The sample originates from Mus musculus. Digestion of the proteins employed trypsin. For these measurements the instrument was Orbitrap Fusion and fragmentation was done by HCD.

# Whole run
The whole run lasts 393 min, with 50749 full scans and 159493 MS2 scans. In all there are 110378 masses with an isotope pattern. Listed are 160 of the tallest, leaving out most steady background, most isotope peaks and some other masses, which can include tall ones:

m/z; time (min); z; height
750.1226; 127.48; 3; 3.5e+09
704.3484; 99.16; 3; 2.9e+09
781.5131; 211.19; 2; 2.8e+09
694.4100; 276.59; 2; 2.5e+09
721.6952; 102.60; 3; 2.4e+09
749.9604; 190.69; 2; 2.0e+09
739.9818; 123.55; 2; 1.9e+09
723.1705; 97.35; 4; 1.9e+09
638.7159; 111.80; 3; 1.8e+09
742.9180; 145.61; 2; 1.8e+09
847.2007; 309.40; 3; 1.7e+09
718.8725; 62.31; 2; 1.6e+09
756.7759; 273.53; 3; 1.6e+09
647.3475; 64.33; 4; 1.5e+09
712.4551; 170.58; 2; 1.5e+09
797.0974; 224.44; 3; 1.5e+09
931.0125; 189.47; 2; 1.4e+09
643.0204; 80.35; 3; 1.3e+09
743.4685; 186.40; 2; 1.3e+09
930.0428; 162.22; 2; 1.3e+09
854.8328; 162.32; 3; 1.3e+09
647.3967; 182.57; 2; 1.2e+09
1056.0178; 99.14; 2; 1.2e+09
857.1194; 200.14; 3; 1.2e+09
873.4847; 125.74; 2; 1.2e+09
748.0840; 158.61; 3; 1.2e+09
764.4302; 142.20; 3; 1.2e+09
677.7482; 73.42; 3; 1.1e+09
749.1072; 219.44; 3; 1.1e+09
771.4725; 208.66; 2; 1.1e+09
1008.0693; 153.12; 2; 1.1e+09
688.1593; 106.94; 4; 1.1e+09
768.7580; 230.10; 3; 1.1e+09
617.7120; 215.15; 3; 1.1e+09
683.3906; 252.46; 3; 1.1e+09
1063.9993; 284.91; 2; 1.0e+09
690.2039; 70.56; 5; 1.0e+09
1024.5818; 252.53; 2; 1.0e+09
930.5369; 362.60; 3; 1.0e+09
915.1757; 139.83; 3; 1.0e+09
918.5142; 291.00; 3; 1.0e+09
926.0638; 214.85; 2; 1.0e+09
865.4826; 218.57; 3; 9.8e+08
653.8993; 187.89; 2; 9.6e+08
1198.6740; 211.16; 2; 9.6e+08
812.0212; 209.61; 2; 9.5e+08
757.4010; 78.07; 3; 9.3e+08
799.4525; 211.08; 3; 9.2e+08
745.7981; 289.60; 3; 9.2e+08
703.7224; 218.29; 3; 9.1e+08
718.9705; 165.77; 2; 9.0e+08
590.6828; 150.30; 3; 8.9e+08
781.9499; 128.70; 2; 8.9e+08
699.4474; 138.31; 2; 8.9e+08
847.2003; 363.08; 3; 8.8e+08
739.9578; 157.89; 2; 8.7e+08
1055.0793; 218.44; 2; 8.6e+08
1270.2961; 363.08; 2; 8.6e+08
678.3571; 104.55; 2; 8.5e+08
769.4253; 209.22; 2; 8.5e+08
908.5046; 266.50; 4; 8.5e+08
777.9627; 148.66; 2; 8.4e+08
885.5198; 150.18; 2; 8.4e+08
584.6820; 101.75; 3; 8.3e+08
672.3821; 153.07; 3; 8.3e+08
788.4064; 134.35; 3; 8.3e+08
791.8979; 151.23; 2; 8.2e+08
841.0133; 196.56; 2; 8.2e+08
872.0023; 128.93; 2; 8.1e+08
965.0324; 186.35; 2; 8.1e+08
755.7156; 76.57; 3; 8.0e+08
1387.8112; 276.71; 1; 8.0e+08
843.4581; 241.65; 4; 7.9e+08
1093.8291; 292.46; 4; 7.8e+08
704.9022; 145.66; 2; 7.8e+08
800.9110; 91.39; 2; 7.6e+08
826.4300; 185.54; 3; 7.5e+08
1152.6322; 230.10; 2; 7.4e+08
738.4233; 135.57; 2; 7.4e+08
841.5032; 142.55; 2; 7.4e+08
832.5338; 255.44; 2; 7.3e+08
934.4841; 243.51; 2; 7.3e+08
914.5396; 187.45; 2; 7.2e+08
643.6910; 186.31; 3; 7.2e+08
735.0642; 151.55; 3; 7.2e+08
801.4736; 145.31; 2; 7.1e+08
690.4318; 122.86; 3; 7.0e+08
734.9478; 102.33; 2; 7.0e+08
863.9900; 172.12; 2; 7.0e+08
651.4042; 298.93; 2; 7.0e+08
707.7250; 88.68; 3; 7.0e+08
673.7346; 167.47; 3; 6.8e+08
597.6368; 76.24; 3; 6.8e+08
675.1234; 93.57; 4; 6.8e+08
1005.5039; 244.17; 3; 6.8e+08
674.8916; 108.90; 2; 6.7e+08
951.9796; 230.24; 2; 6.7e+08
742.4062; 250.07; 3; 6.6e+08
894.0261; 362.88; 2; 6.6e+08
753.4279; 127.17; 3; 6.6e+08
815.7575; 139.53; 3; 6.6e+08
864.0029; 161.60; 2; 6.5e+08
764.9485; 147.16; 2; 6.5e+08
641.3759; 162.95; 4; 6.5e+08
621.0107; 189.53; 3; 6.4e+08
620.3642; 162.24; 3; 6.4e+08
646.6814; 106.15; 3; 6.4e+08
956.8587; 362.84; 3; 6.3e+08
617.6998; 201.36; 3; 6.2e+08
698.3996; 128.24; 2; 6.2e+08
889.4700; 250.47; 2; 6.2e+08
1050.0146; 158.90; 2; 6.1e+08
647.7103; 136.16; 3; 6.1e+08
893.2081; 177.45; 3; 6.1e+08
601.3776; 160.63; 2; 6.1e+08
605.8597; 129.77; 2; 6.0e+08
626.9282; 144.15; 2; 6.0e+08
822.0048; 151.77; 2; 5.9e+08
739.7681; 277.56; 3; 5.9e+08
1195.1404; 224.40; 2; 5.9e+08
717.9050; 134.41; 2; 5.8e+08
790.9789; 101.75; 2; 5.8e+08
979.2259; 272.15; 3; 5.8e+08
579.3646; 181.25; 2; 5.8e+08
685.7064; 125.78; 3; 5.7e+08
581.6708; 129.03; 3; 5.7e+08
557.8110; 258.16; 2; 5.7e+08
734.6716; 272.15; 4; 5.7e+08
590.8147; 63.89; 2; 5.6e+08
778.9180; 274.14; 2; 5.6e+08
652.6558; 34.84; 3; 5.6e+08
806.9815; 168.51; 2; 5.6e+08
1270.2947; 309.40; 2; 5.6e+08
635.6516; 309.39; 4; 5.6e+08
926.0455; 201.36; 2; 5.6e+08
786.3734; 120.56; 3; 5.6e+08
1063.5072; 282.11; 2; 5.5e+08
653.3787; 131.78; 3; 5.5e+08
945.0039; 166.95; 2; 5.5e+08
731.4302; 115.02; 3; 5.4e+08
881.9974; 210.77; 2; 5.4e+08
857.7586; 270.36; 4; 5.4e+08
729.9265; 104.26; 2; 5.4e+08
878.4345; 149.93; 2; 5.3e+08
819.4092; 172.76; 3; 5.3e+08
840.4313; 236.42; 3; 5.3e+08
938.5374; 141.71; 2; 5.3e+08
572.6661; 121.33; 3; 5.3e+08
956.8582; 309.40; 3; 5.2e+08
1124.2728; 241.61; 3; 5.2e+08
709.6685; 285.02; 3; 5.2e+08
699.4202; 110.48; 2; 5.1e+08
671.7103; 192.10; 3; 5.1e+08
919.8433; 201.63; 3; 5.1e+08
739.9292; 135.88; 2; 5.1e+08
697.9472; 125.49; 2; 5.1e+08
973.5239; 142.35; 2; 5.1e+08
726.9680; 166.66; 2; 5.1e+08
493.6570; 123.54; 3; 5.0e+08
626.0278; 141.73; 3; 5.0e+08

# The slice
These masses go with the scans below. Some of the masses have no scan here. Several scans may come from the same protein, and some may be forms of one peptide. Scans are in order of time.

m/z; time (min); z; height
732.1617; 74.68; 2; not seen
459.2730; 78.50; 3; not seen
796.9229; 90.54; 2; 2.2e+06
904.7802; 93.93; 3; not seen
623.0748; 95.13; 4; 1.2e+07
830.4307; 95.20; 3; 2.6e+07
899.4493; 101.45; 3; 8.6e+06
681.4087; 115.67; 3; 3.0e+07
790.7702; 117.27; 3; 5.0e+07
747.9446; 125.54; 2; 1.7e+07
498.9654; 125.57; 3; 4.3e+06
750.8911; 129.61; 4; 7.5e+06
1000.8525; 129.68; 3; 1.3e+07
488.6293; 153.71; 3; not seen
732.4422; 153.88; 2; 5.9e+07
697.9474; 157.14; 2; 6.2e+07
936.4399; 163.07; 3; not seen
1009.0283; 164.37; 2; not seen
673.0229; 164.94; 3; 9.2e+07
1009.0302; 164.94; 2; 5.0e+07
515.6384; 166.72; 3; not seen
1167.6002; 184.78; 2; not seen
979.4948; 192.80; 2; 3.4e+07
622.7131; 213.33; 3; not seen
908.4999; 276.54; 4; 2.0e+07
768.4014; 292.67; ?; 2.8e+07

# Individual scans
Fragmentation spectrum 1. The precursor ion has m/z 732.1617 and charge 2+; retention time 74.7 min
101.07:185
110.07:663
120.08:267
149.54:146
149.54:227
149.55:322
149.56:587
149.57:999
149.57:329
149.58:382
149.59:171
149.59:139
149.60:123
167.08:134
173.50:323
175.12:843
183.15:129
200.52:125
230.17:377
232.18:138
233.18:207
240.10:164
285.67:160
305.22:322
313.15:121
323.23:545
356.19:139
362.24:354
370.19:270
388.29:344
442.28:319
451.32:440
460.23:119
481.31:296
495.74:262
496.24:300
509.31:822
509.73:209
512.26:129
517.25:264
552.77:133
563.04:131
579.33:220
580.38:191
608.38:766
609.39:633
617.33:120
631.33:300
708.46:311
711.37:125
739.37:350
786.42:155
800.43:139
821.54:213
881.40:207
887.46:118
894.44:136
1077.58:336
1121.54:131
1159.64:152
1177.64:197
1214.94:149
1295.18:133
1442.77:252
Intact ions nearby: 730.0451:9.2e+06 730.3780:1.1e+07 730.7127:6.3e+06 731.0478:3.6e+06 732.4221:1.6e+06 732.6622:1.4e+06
Interpretation: no reliable match

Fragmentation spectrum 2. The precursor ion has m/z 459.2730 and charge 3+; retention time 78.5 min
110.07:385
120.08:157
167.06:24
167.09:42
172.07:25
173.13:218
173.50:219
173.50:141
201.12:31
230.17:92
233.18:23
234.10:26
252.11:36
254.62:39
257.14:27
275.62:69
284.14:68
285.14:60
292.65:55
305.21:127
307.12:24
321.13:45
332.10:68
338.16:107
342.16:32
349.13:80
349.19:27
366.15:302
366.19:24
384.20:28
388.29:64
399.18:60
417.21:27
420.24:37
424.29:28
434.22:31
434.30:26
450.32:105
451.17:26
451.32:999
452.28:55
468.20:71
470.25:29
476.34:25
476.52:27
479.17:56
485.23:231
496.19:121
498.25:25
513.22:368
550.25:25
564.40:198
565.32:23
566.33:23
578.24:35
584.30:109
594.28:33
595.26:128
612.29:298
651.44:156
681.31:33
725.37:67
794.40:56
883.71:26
Interpretation: NGGHFVISIK[+304.2071]
P(correct): 99%
Labelled peaks: 110.07: imm(H), 120.08: imm(F), 172.07: b2, 173.13: int(IS-CO), 201.12: int(IS), 252.11: int(GGH), 257.14: int(HF-CO), 285.14: int(HF), 305.21: whole tag, 338.16: a4, 342.16: int(GHF), 349.13: b4-NH3, 366.15: b4, 399.18: int(GGHF), 434.30: y1-NH3, 451.32: y1, 485.23: a5, 496.19: b5-NH3, 513.22: b5, 564.40: y2, 584.30: a6, 594.28: b6-H2O, 595.26: b6-NH3, 612.29: b6, 651.44: y3, 725.37: b7, 794.40: b8-H2O

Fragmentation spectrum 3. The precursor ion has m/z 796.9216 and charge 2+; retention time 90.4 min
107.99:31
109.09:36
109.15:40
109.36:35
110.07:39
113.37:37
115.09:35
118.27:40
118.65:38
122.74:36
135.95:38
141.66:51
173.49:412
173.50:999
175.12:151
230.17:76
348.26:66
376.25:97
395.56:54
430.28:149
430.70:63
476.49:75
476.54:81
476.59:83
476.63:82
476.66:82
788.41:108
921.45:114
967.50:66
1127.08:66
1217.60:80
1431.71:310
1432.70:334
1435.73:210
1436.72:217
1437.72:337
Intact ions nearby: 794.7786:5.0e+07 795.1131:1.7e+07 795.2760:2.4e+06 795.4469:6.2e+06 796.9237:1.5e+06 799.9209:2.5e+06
Interpretation: [+304.2071]-AC[+57.0215]QEQIEAALR
P(correct): 65%
Labelled peaks: 175.12: y1, 348.26: a1, 376.25: b1, 430.28: y4, 788.41: precursor-NH3^2, 921.45: b5, 1217.60: y10

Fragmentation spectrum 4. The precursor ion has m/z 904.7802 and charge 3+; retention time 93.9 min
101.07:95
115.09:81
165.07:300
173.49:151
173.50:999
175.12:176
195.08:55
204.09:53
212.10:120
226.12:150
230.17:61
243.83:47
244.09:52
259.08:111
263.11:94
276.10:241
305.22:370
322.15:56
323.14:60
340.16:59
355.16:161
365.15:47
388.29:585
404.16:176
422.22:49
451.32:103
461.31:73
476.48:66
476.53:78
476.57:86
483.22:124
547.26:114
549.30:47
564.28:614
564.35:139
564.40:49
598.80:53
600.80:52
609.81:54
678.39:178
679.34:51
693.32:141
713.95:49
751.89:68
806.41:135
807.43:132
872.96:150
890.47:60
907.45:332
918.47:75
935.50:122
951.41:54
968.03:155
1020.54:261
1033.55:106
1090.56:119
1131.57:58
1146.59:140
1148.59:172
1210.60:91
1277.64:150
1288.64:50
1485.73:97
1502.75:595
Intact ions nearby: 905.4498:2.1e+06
Interpretation: M[+15.9949]QQENMK[+304.2071]PQEQLTLEPYER
P(correct): 99%
Labelled peaks: 101.07: imm(Q), 175.12: y1, 212.10: b2-CH4SO, 226.12: int(PQ), 244.09: int(EN), 259.08: b2-NH3, 276.10: b2, 305.22: whole tag, 340.16: b3-CH4SO, 355.16: int(PQE), 404.16: b3, 483.22: int(PQEQ), 547.26: y4-NH3, 564.28: y4, 564.35: int(MK[+304.2071]), 678.39: int(NMK[+304.2071]), 693.32: y5, 806.41: y6, 907.45: y7, 968.03: y13^2, 1020.54: y8, 1033.55: y14^2, 1131.57: y9-NH3, 1146.59: b7-CH4SO, 1148.59: y9, 1210.60: b7, 1277.64: y10, 1485.73: y12-NH3, 1502.75: y12

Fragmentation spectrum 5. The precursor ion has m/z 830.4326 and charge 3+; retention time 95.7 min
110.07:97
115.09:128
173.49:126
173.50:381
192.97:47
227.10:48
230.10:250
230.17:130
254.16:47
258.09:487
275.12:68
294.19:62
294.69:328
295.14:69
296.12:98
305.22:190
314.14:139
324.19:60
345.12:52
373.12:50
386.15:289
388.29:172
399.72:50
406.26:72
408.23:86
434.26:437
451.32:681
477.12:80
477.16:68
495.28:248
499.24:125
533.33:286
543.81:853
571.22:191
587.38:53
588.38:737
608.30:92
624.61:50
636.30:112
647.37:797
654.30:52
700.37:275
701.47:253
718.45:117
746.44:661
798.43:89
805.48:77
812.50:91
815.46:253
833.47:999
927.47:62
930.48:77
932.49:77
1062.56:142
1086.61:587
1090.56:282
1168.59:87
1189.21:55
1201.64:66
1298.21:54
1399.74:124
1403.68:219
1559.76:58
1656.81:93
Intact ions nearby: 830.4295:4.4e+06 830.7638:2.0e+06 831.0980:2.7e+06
Interpretation: [+304.2071]-EVNVSPC[+57.0215]PTDPC[+57.0215]QLHK[+304.2071]
P(correct): 99%
Labelled peaks: 110.07: imm(H), 230.10: int(PC[+57.0215]-CO), 258.09: int(PC[+57.0215]), 294.69: y2^2, 296.12: int(PTD-H2O), 305.22: whole tag, 314.14: int(PTD), 345.12: int(SPC[+57.0215]), 373.12: int(DPC[+57.0215]), 386.15: int(PC[+57.0215]Q), 406.26: a1, 434.26: b1, 451.32: y1, 495.28: y5^2, 499.24: int(PC[+57.0215]QL), 533.33: b2, 543.81: y6^2, 571.22: int(PC[+57.0215]PTD), 588.38: y2, 636.30: int(PC[+57.0215]QLH), 647.37: b3, 700.37: y9^2, 701.47: y3, 718.45: a4, 746.44: b4, 805.48: a5, 812.50: y4-NH3, 815.46: b5-H2O, 833.47: b5, 1062.56: a7, 1086.61: y6, 1090.56: b7, 1201.64: y7, 1399.74: y9, 1403.68: b10, 1559.76: y10, 1656.81: y11

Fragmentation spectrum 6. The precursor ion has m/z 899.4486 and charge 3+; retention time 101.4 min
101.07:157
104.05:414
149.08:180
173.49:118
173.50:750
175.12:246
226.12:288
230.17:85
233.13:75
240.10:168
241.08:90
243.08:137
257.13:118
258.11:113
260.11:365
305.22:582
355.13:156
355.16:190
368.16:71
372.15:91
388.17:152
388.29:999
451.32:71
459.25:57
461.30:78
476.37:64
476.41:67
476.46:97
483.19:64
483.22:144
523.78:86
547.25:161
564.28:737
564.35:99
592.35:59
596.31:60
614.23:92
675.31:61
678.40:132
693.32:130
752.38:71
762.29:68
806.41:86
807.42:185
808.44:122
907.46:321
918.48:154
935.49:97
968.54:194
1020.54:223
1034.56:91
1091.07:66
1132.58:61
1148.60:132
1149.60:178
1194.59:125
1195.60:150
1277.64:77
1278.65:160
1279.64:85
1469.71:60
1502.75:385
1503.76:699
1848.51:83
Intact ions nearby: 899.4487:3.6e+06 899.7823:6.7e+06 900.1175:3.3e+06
Compared with scan 4, this peptide measures about 15.99 Da lighter. Shared peaks include scan 4's y4, y5, y6, y7, y8, y9, y10 and y12. Shifted by that mass: that scan's b2 to 260.11, b3 to 388.17, b7 to 1194.59.
Interpretation: MQQENMK[+304.2071]PQEQLTLEPYER
P(correct): 99%
Labelled peaks: 101.07: imm(Q), 104.05: imm(M), 175.12: y1, 243.08: b2-NH3, 260.11: b2, 305.22: whole tag, 355.16: int(PQE), 372.15: int(QEN), 388.17: b3, 483.22: int(PQEQ), 547.25: y4-NH3, 564.28: y4, 596.31: int(PQEQL), 614.23: b5-NH3, 675.31: y5-H2O, 678.40: int(NMK[+304.2071]), 693.32: y5, 762.29: b6, 806.41: y6, 907.46: y7, 1020.54: y8, 1148.60: y9, 1149.60: y9 M+1, 1194.59: b7, 1195.60: b7 M+1, 1277.64: y10, 1502.75: y12, 1503.76: y12 M+1

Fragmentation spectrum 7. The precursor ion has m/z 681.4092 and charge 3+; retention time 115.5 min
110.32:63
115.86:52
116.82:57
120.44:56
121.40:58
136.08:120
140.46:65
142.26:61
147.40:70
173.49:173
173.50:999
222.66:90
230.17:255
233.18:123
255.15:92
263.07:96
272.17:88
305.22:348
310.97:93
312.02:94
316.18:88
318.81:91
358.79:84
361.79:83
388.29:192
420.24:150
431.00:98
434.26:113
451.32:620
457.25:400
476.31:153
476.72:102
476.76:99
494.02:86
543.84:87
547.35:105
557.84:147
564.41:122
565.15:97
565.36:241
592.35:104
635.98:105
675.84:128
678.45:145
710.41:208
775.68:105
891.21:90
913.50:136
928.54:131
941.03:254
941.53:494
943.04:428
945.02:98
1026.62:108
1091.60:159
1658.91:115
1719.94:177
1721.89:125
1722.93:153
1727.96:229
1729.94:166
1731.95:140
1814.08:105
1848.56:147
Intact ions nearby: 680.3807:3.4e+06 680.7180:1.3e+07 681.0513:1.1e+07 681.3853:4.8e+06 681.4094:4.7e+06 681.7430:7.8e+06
Interpretation: [+304.2071]-DK[+304.2071]VYSYLNK[+304.2071]
P(correct): 99%
Labelled peaks: 136.08: imm(Y), 305.22: whole tag, 420.24: b1, 451.32: y1, 476.31: b3^2, 557.84: b4^2, 565.36: y2, 592.35: b5-H2O^2, 678.45: y3, 928.54: y5, 1091.60: y6

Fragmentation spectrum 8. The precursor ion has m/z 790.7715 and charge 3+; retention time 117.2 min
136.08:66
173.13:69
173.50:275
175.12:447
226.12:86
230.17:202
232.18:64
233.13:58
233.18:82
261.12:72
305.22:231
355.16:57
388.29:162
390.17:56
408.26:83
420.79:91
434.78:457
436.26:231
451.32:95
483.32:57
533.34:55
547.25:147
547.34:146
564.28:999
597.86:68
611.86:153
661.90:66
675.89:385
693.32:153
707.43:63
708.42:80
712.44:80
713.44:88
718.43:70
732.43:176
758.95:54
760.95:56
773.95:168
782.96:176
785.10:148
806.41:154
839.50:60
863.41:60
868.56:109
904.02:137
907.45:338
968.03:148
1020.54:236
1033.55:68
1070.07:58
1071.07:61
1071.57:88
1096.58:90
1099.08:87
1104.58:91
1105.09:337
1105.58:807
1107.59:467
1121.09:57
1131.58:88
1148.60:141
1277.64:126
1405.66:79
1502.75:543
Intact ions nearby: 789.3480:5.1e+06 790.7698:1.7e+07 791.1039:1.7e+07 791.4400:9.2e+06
Against scan 6, the neutral mass is about 326.03 Da lighter. Shared peaks include that scan's y4, y5, y6, y7, y8, y9, y10 and y12. Moved by the same mass: scan 6's b6 to 436.26 (b1 here), b7 to 868.56 (b2 here).
Interpretation: [+304.2071]-MK[+304.2071]PQEQLTLEPYER
P(correct): 99%
Labelled peaks: 136.08: imm(Y), 175.12: y1, 226.12: int(PQ), 233.13: int(PY-CO), 261.12: int(PY), 305.22: whole tag, 355.16: int(PQE), 390.17: int(EPY), 408.26: a1, 434.78: b2^2, 436.26: b1, 547.25: y4-NH3, 547.34: b4^2, 564.28: y4, 611.86: b5^2, 675.89: b6^2, 693.32: y5, 732.43: b7^2, 773.95: b8-H2O^2, 782.96: b8^2, 785.10: precursor-NH3^3, 806.41: y6, 839.50: b9^2, 868.56: b2, 904.02: b10^2, 907.45: y7, 968.03: y13^2, 1020.54: y8, 1131.58: y9-NH3, 1148.60: y9, 1277.64: y10, 1502.75: y12

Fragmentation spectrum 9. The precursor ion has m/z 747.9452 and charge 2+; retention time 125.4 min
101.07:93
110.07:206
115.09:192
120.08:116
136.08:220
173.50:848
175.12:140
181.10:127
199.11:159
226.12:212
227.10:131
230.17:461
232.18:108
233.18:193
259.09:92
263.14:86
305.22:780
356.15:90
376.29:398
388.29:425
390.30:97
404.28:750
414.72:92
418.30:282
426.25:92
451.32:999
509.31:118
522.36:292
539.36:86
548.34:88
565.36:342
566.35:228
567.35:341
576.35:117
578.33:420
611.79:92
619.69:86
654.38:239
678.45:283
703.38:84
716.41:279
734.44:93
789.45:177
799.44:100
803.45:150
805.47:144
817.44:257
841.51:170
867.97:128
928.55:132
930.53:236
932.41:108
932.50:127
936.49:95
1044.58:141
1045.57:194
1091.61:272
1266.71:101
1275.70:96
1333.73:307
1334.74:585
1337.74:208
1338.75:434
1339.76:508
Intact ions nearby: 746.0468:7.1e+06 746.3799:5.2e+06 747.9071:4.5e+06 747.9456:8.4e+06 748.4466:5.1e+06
Against scan 7, the neutral mass is about 547.33 Da lighter. Recurring here: scan 7's y1, y2, y3, y5 and y6.
Interpretation: [+304.2071]-VYSYLNK[+304.2071]
P(correct): 99%
Labelled peaks: 136.08: imm(Y), 305.22: whole tag, 376.29: a1, 404.28: b1, 451.32: y1, 539.36: a2, 548.34: y2-NH3, 565.36: y2, 567.35: b2, 654.38: b3, 678.45: y3, 789.45: a4, 799.44: b4-H2O, 817.44: b4, 841.51: y4, 928.55: y5, 930.53: b5, 1044.58: b6, 1091.61: y6

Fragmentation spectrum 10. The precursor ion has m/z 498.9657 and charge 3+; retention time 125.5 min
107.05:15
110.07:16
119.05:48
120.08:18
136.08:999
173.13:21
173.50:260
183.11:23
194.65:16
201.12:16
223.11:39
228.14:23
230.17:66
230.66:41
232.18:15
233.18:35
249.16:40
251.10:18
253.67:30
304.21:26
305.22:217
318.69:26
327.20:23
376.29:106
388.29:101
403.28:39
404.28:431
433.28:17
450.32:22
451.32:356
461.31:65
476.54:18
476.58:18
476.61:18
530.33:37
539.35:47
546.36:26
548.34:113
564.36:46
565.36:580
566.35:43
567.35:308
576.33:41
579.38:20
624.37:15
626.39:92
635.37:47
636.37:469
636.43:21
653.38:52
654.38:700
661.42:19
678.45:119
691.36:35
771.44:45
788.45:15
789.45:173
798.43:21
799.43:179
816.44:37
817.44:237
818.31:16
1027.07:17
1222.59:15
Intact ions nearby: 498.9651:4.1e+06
The same neutral mass as scan 9, in a different charge state and at about the same time. Recurring here: scan 9's b1, b2, b3, b4, y1, y2 and y3.
Interpretation: [+304.2071]-VYSYLNK[+304.2071]
P(correct): 99%
Labelled peaks: 136.08: imm(Y), 223.11: int(YS-CO), 228.14: int(LN), 251.10: int(YS), 305.22: whole tag, 376.29: a1, 404.28: b1, 451.32: y1, 539.35: a2, 548.34: y2-NH3, 565.36: y2, 567.35: b2, 626.39: a3, 636.37: b3-H2O, 654.38: b3, 661.42: y3-NH3, 678.45: y3, 789.45: a4, 799.43: b4-H2O, 817.44: b4

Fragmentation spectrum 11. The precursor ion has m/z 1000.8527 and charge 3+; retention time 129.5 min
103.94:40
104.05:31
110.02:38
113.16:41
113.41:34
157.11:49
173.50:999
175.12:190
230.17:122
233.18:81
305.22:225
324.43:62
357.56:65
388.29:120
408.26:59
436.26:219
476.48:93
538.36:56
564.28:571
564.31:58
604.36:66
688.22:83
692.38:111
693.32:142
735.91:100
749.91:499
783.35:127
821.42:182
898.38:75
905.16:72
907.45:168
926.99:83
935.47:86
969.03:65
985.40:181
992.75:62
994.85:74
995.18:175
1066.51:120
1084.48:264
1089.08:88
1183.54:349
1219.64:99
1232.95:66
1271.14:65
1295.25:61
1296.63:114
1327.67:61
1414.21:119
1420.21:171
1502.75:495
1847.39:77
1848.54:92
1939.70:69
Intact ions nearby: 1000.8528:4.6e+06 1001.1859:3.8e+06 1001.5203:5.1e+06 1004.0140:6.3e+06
Against scan 6, this peptide measures about 304.21 Da heavier. The peaks in common include that scan's y1, y4, y5, y7 and y12. Moved by the same mass: scan 6's b2 to 564.31, b3 to 692.38, b6 to 1066.51.
Interpretation: [+304.2071]-MQQENMK[+304.2071]PQEQLTLEPYER
P(correct): 99%
Labelled peaks: 104.05: imm(M), 157.11: y1-H2O, 175.12: y1, 305.22: whole tag, 408.26: a1, 436.26: b1, 564.28: y4, 564.31: b2, 692.38: b3, 693.32: y5, 749.91: b7^2, 821.42: b4, 907.45: y7, 926.99: b10^2, 935.47: b5, 994.85: precursor-H2O^3, 995.18: precursor-NH3^3, 1066.51: b6, 1089.08: b13-H2O^2, 1502.75: y12

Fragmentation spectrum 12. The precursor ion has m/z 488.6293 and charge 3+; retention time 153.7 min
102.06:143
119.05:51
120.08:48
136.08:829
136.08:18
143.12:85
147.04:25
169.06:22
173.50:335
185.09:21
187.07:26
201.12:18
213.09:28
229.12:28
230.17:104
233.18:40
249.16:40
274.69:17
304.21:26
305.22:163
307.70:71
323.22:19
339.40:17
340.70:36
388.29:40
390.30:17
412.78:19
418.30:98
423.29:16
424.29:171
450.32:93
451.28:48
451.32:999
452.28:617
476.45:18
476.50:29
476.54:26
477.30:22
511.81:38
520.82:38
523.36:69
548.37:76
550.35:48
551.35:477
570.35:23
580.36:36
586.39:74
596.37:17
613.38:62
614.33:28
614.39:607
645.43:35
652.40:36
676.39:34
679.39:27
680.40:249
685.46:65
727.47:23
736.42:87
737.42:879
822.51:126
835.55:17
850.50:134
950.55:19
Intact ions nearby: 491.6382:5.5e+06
Interpretation: [+304.2071]-FVEGLYK[+304.2071]
P(correct): 99%
Labelled peaks: 102.06: imm(E), 120.08: imm(F), 136.08: imm(Y), 169.06: int(EG-H2O), 187.07: int(EG), 201.12: int(VE-CO), 229.12: int(VE), 305.22: whole tag, 307.70: y2^2, 424.29: a1, 451.32: y1, 452.28: b1, 523.36: a2, 551.35: b2, 596.37: y2-H2O, 614.39: y2, 652.40: a3, 680.40: b3, 727.47: y3, 737.42: b4, 822.51: a5, 850.50: b5

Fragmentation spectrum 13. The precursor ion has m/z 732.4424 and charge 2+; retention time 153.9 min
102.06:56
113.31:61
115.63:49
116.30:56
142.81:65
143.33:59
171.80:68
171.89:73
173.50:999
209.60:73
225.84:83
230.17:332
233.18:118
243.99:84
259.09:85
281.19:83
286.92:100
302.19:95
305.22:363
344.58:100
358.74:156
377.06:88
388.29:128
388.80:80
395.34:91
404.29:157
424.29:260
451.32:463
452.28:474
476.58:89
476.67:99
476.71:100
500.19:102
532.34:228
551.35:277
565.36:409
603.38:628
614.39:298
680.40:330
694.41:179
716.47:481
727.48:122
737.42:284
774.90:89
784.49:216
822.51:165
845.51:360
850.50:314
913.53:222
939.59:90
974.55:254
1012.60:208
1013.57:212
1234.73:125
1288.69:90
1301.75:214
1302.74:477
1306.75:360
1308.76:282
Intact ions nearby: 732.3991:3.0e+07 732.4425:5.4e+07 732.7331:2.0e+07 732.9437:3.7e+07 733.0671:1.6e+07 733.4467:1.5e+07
Same neutral mass as scan 12, in a different charge state and at about the same time. Shared peaks include scan 12's b1, b2, b3, b4, b5, y1, y2 and y3.
Interpretation: [+304.2071]-FVEGLYK[+304.2071]
P(correct): 99%
Labelled peaks: 102.06: imm(E), 305.22: whole tag, 424.29: a1, 451.32: y1, 452.28: b1, 551.35: b2, 614.39: y2, 680.40: b3, 727.48: y3, 737.42: b4, 784.49: y4, 822.51: a5, 850.50: b5, 913.53: y5, 1012.60: y6, 1013.57: b6
Another precursor seems to contribute: [+304.2071]-VQALEEANNDLENK[+304.2071], 3+, precursor 732.40. Ions: 532.34: b2, 565.36: y2, 603.38: b3, 694.41: y3, 716.47: b4, 845.51: b5, 974.55: b6

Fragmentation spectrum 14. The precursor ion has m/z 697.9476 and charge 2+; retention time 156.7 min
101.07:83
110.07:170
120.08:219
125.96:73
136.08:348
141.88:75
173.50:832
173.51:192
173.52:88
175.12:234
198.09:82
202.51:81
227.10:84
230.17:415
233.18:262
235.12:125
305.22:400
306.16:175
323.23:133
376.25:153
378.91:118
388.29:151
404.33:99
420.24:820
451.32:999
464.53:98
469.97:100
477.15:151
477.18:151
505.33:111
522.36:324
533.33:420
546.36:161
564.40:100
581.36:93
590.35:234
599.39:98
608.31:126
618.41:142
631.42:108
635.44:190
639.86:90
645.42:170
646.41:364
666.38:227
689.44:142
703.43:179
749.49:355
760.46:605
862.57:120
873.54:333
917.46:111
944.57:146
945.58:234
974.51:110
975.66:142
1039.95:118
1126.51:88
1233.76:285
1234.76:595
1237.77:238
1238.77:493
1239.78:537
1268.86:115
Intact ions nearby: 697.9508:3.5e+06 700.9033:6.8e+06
Interpretation: [+304.2071]-DLINLAK[+304.2071]
P(correct): 99%
Labelled peaks: 305.22: whole tag, 420.24: b1, 451.32: y1, 505.33: a2, 522.36: y2, 533.33: b2, 618.41: a3, 635.44: y3, 646.41: b3, 689.44: precursor-NH3^2, 749.49: y4, 760.46: b4, 862.57: y5, 873.54: b5, 944.57: b6, 975.66: y6

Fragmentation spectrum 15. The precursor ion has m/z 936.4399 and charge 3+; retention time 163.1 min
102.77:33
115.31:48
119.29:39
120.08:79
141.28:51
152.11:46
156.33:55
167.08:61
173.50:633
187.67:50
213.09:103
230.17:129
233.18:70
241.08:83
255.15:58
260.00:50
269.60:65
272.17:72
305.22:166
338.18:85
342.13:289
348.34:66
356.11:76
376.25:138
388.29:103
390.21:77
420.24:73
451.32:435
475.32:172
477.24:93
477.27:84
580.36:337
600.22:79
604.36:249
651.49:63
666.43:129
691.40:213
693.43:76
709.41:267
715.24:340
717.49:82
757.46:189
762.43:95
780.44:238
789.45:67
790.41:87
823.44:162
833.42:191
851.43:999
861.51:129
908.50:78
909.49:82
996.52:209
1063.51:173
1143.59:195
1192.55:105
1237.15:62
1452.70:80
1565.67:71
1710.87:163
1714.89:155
Interpretation: [+304.2071]-AVESC[+57.0215]PDEEEDVFSEAEEK[+304.2071]
P(correct): 99%
Labelled peaks: 120.08: imm(F), 213.09: int(PD), 305.22: whole tag, 342.13: int(PDE), 376.25: b1, 451.32: y1, 475.32: b2, 580.36: y2, 600.22: int(PDEEE), 604.36: b3, 691.40: b4, 709.41: y3, 715.24: int(PDEEED), 762.43: y4-H2O, 780.44: y4, 823.44: a5, 833.42: b5-H2O, 851.43: b5, 909.49: y5, 996.52: y6, 1063.51: b7, 1143.59: y7, 1192.55: b8, 1565.67: b11

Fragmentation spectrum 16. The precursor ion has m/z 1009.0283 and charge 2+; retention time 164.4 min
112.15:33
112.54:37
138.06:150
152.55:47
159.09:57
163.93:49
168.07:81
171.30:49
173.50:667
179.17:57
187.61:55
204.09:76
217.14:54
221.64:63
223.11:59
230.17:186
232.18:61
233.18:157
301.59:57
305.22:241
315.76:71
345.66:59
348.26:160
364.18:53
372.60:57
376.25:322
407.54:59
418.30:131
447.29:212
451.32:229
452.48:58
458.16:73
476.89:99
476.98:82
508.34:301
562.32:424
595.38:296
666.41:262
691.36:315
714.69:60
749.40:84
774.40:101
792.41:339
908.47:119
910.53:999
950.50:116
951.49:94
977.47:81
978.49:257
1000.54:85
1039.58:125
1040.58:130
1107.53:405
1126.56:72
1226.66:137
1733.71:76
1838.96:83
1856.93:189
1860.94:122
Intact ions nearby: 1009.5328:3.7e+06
Interpretation: [+304.2071]-AADETWEPFASGK[+304.2071]
P(correct): 99%
Labelled peaks: 159.09: imm(W), 305.22: whole tag, 348.26: a1, 376.25: b1, 447.29: b2, 451.32: y1, 508.34: y2, 562.32: b3, 595.38: y3, 666.41: y4, 691.36: b4, 774.40: b5-H2O, 792.41: b5, 910.53: y6, 950.50: a6, 978.49: b6, 1039.58: y7, 1040.58: y7 M+1, 1107.53: b7

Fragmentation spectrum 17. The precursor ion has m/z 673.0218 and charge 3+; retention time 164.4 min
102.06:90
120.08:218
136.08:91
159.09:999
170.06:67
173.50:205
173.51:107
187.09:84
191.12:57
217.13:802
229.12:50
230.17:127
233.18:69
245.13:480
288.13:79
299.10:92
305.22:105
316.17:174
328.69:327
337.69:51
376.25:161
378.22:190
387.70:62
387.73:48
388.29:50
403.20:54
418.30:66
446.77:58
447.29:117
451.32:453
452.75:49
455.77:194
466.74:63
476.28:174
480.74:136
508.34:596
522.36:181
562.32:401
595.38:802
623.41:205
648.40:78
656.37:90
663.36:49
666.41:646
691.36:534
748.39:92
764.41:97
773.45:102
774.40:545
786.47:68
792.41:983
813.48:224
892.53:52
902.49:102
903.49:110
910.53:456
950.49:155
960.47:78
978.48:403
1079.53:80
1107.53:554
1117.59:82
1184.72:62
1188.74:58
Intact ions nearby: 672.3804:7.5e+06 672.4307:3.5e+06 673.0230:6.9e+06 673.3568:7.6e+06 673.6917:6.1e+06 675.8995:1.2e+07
Same neutral mass as scan 16, at another charge and at about the same time. Recurring here: that scan's b5, b6, b7, y1, y2, y3, y4 and y6.
Interpretation: [+304.2071]-AADETWEPFASGK[+304.2071]
P(correct): 99%
Labelled peaks: 102.06: imm(E), 120.08: imm(F), 159.09: imm(W), 217.13: int(PF-CO), 245.13: int(PF), 288.13: int(TW), 305.22: whole tag, 316.17: int(PFA), 376.25: b1, 403.20: int(PFAS), 446.77: y6-H2O^2, 447.29: b2, 451.32: y1, 455.77: y6^2, 508.34: y2, 562.32: b3, 595.38: y3, 648.40: y4-H2O, 663.36: a4, 666.41: y4, 691.36: b4, 764.41: a5, 774.40: b5-H2O, 792.41: b5, 813.48: y5, 892.53: y6-H2O, 910.53: y6, 950.49: a6, 960.47: b6-H2O, 978.48: b6, 1079.53: a7, 1107.53: b7

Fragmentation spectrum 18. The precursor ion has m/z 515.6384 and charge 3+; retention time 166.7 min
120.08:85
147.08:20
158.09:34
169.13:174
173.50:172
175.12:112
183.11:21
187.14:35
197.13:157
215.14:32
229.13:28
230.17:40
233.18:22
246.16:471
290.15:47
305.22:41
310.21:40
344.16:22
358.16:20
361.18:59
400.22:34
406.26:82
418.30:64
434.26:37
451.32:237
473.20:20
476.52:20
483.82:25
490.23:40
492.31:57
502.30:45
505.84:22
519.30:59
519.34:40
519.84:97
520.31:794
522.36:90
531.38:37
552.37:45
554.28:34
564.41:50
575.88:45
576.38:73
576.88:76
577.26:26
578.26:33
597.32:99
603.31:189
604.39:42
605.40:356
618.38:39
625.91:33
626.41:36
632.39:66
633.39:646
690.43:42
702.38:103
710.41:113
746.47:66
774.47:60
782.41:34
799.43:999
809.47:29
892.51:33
Interpretation: [+304.2071]-TNIIPVIEDAR
P(correct): 75%
Also possible: [+304.2071]-TNIIPVLEDAR (20%)
Leucine and isoleucine cannot be told apart here.
Labelled peaks (top candidate): 158.09: y1-NH3, 169.13: int(PV-CO), 175.12: y1, 197.13: int(PV), 229.13: y2-NH3, 246.16: y2, 305.22: whole tag, 310.21: int(IPV), 344.16: y3-NH3, 358.16: int(IED), 361.18: y3, 400.22: y7^2, 406.26: b1, 473.20: y4-NH3, 490.23: y4, 492.31: a2, 502.30: b2-H2O, 520.31: b2, 554.28: int(PVIED), 603.31: y5, 605.40: a3, 633.39: b3, 702.38: y6, 746.47: b4, 782.41: y7-NH3, 799.43: y7

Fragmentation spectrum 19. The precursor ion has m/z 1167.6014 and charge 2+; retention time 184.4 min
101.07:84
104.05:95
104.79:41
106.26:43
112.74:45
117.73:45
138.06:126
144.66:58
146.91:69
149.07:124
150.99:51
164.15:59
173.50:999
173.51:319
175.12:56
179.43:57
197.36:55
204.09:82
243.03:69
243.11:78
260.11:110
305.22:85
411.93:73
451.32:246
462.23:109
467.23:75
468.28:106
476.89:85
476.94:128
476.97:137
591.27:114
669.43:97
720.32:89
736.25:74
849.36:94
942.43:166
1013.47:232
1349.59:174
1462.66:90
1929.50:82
Interpretation: [+304.2071]-YC[+57.0215]NEAAPETPLDFAK[+304.2071]
P(correct): 90%
Labelled peaks: 305.22: whole tag, 451.32: y1, 468.28: b1, 669.43: y3, 942.43: b5, 1013.47: b6

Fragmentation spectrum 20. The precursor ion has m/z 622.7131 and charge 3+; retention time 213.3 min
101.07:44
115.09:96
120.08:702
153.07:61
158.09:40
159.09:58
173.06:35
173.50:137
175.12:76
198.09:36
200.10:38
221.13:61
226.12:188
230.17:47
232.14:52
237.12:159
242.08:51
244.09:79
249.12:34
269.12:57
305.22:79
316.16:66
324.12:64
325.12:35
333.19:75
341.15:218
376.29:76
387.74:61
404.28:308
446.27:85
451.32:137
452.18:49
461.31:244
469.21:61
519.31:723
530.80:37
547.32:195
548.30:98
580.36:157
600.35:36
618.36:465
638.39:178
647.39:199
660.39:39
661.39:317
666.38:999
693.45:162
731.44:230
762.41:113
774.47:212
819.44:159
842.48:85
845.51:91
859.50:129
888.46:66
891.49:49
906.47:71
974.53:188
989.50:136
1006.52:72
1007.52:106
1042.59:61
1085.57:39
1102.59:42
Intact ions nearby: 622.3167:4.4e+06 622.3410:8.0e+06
Interpretation: [+304.2071]-DQLIAQSLLEK[+304.2071]
P(correct): 90%
Labelled peaks: 101.07: imm(Q), 305.22: whole tag, 451.32: y1, 548.30: b2, 580.36: y2, 661.39: b3, 693.45: y3, 774.47: b4, 845.51: b5, 1042.59: b7-H2O
Another precursor seems to contribute: [+304.2071]-VDFPQDQLATLTGR, 3+, precursor 622.34. Ions: 175.12: y1, 232.14: y2, 333.19: y3, 446.27: y4, 519.31: b2, 547.32: y5, 618.36: y6, 666.38: b3, 731.44: y7, 859.50: y8, 891.49: b5, 974.53: y9, 1006.52: b6, 1102.59: y10

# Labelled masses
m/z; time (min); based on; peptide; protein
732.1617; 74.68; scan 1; unknown; -
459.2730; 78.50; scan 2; NGGHFVISIK[+304.2071]; Fbl
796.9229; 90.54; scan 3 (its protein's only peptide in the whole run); [+304.2071]-AC[+57.0215]QEQIEAALR (uncertain); Ccnd3, if the peptide is right (rests on one peptide)
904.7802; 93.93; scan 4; M[+15.9949]QQENMK[+304.2071]PQEQLTLEPYER; Fbl
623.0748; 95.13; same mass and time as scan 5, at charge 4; [+304.2071]-EVNVSPC[+57.0215]PTDPC[+57.0215]QLHK[+304.2071]; Npc2
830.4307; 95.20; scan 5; [+304.2071]-EVNVSPC[+57.0215]PTDPC[+57.0215]QLHK[+304.2071]; Npc2
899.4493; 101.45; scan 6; MQQENMK[+304.2071]PQEQLTLEPYER; Fbl
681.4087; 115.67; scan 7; [+304.2071]-DK[+304.2071]VYSYLNK[+304.2071]; Npc2
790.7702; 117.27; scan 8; [+304.2071]-MK[+304.2071]PQEQLTLEPYER; Fbl
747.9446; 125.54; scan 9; [+304.2071]-VYSYLNK[+304.2071]; Npc2
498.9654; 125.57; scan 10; [+304.2071]-VYSYLNK[+304.2071]; Npc2
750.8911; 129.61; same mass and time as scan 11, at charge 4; [+304.2071]-MQQENMK[+304.2071]PQEQLTLEPYER; Fbl
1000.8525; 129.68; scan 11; [+304.2071]-MQQENMK[+304.2071]PQEQLTLEPYER; Fbl
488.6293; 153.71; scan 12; [+304.2071]-FVEGLYK[+304.2071]; TTR of Bos taurus, a contaminant
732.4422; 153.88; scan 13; [+304.2071]-FVEGLYK[+304.2071]; TTR of Bos taurus, a contaminant
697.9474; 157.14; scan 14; [+304.2071]-DLINLAK[+304.2071]; Fbl
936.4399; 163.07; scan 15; [+304.2071]-AVESC[+57.0215]PDEEEDVFSEAEEK[+304.2071]; Arhgef18
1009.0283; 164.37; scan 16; [+304.2071]-AADETWEPFASGK[+304.2071]; TTR of Bos taurus, a contaminant
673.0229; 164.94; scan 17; [+304.2071]-AADETWEPFASGK[+304.2071]; TTR of Bos taurus, a contaminant
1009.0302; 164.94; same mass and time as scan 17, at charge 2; [+304.2071]-AADETWEPFASGK[+304.2071]; TTR of Bos taurus, a contaminant
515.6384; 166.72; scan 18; [+304.2071]-TNIIPVIEDAR (I or L uncertain); Fbl (or a close relative)
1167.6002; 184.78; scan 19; [+304.2071]-YC[+57.0215]NEAAPETPLDFAK[+304.2071]; Noc3l
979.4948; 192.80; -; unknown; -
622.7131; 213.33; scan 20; [+304.2071]-DQLIAQSLLEK[+304.2071]; Arhgef18
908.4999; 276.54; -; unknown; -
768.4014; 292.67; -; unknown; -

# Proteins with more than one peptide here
- Scans 2, 4, 6, 8, 11, 14 and 18: 5 peptides of rRNA 2'-O-methyltransferase fibrillarin (Fbl, P35550). These scans cover residues 205-211, 214-224, 262-271 and 292-310 of its 327 residues. 1 of the peptides could also come from a close relative.
- Scans 5, 7, 9 and 10: 3 peptides of NPC intracellular cholesterol transporter 2 (Npc2, Q9Z0J0). These scans cover residues 36-51 and 104-112 of its 149 residues.
- Scans 12, 13, 16 and 17: 2 peptides of Transthyretin (TTR, O46375, Bos taurus), a common contaminant. These scans cover residues 56-68 and 84-90 of its 147 residues.
- Scans 15 and 20: 2 peptides of Rho guanine nucleotide exchange factor 18 (Arhgef18, Q6P9R4). These scans cover residues 823-841 and 862-872 of its 1405 residues.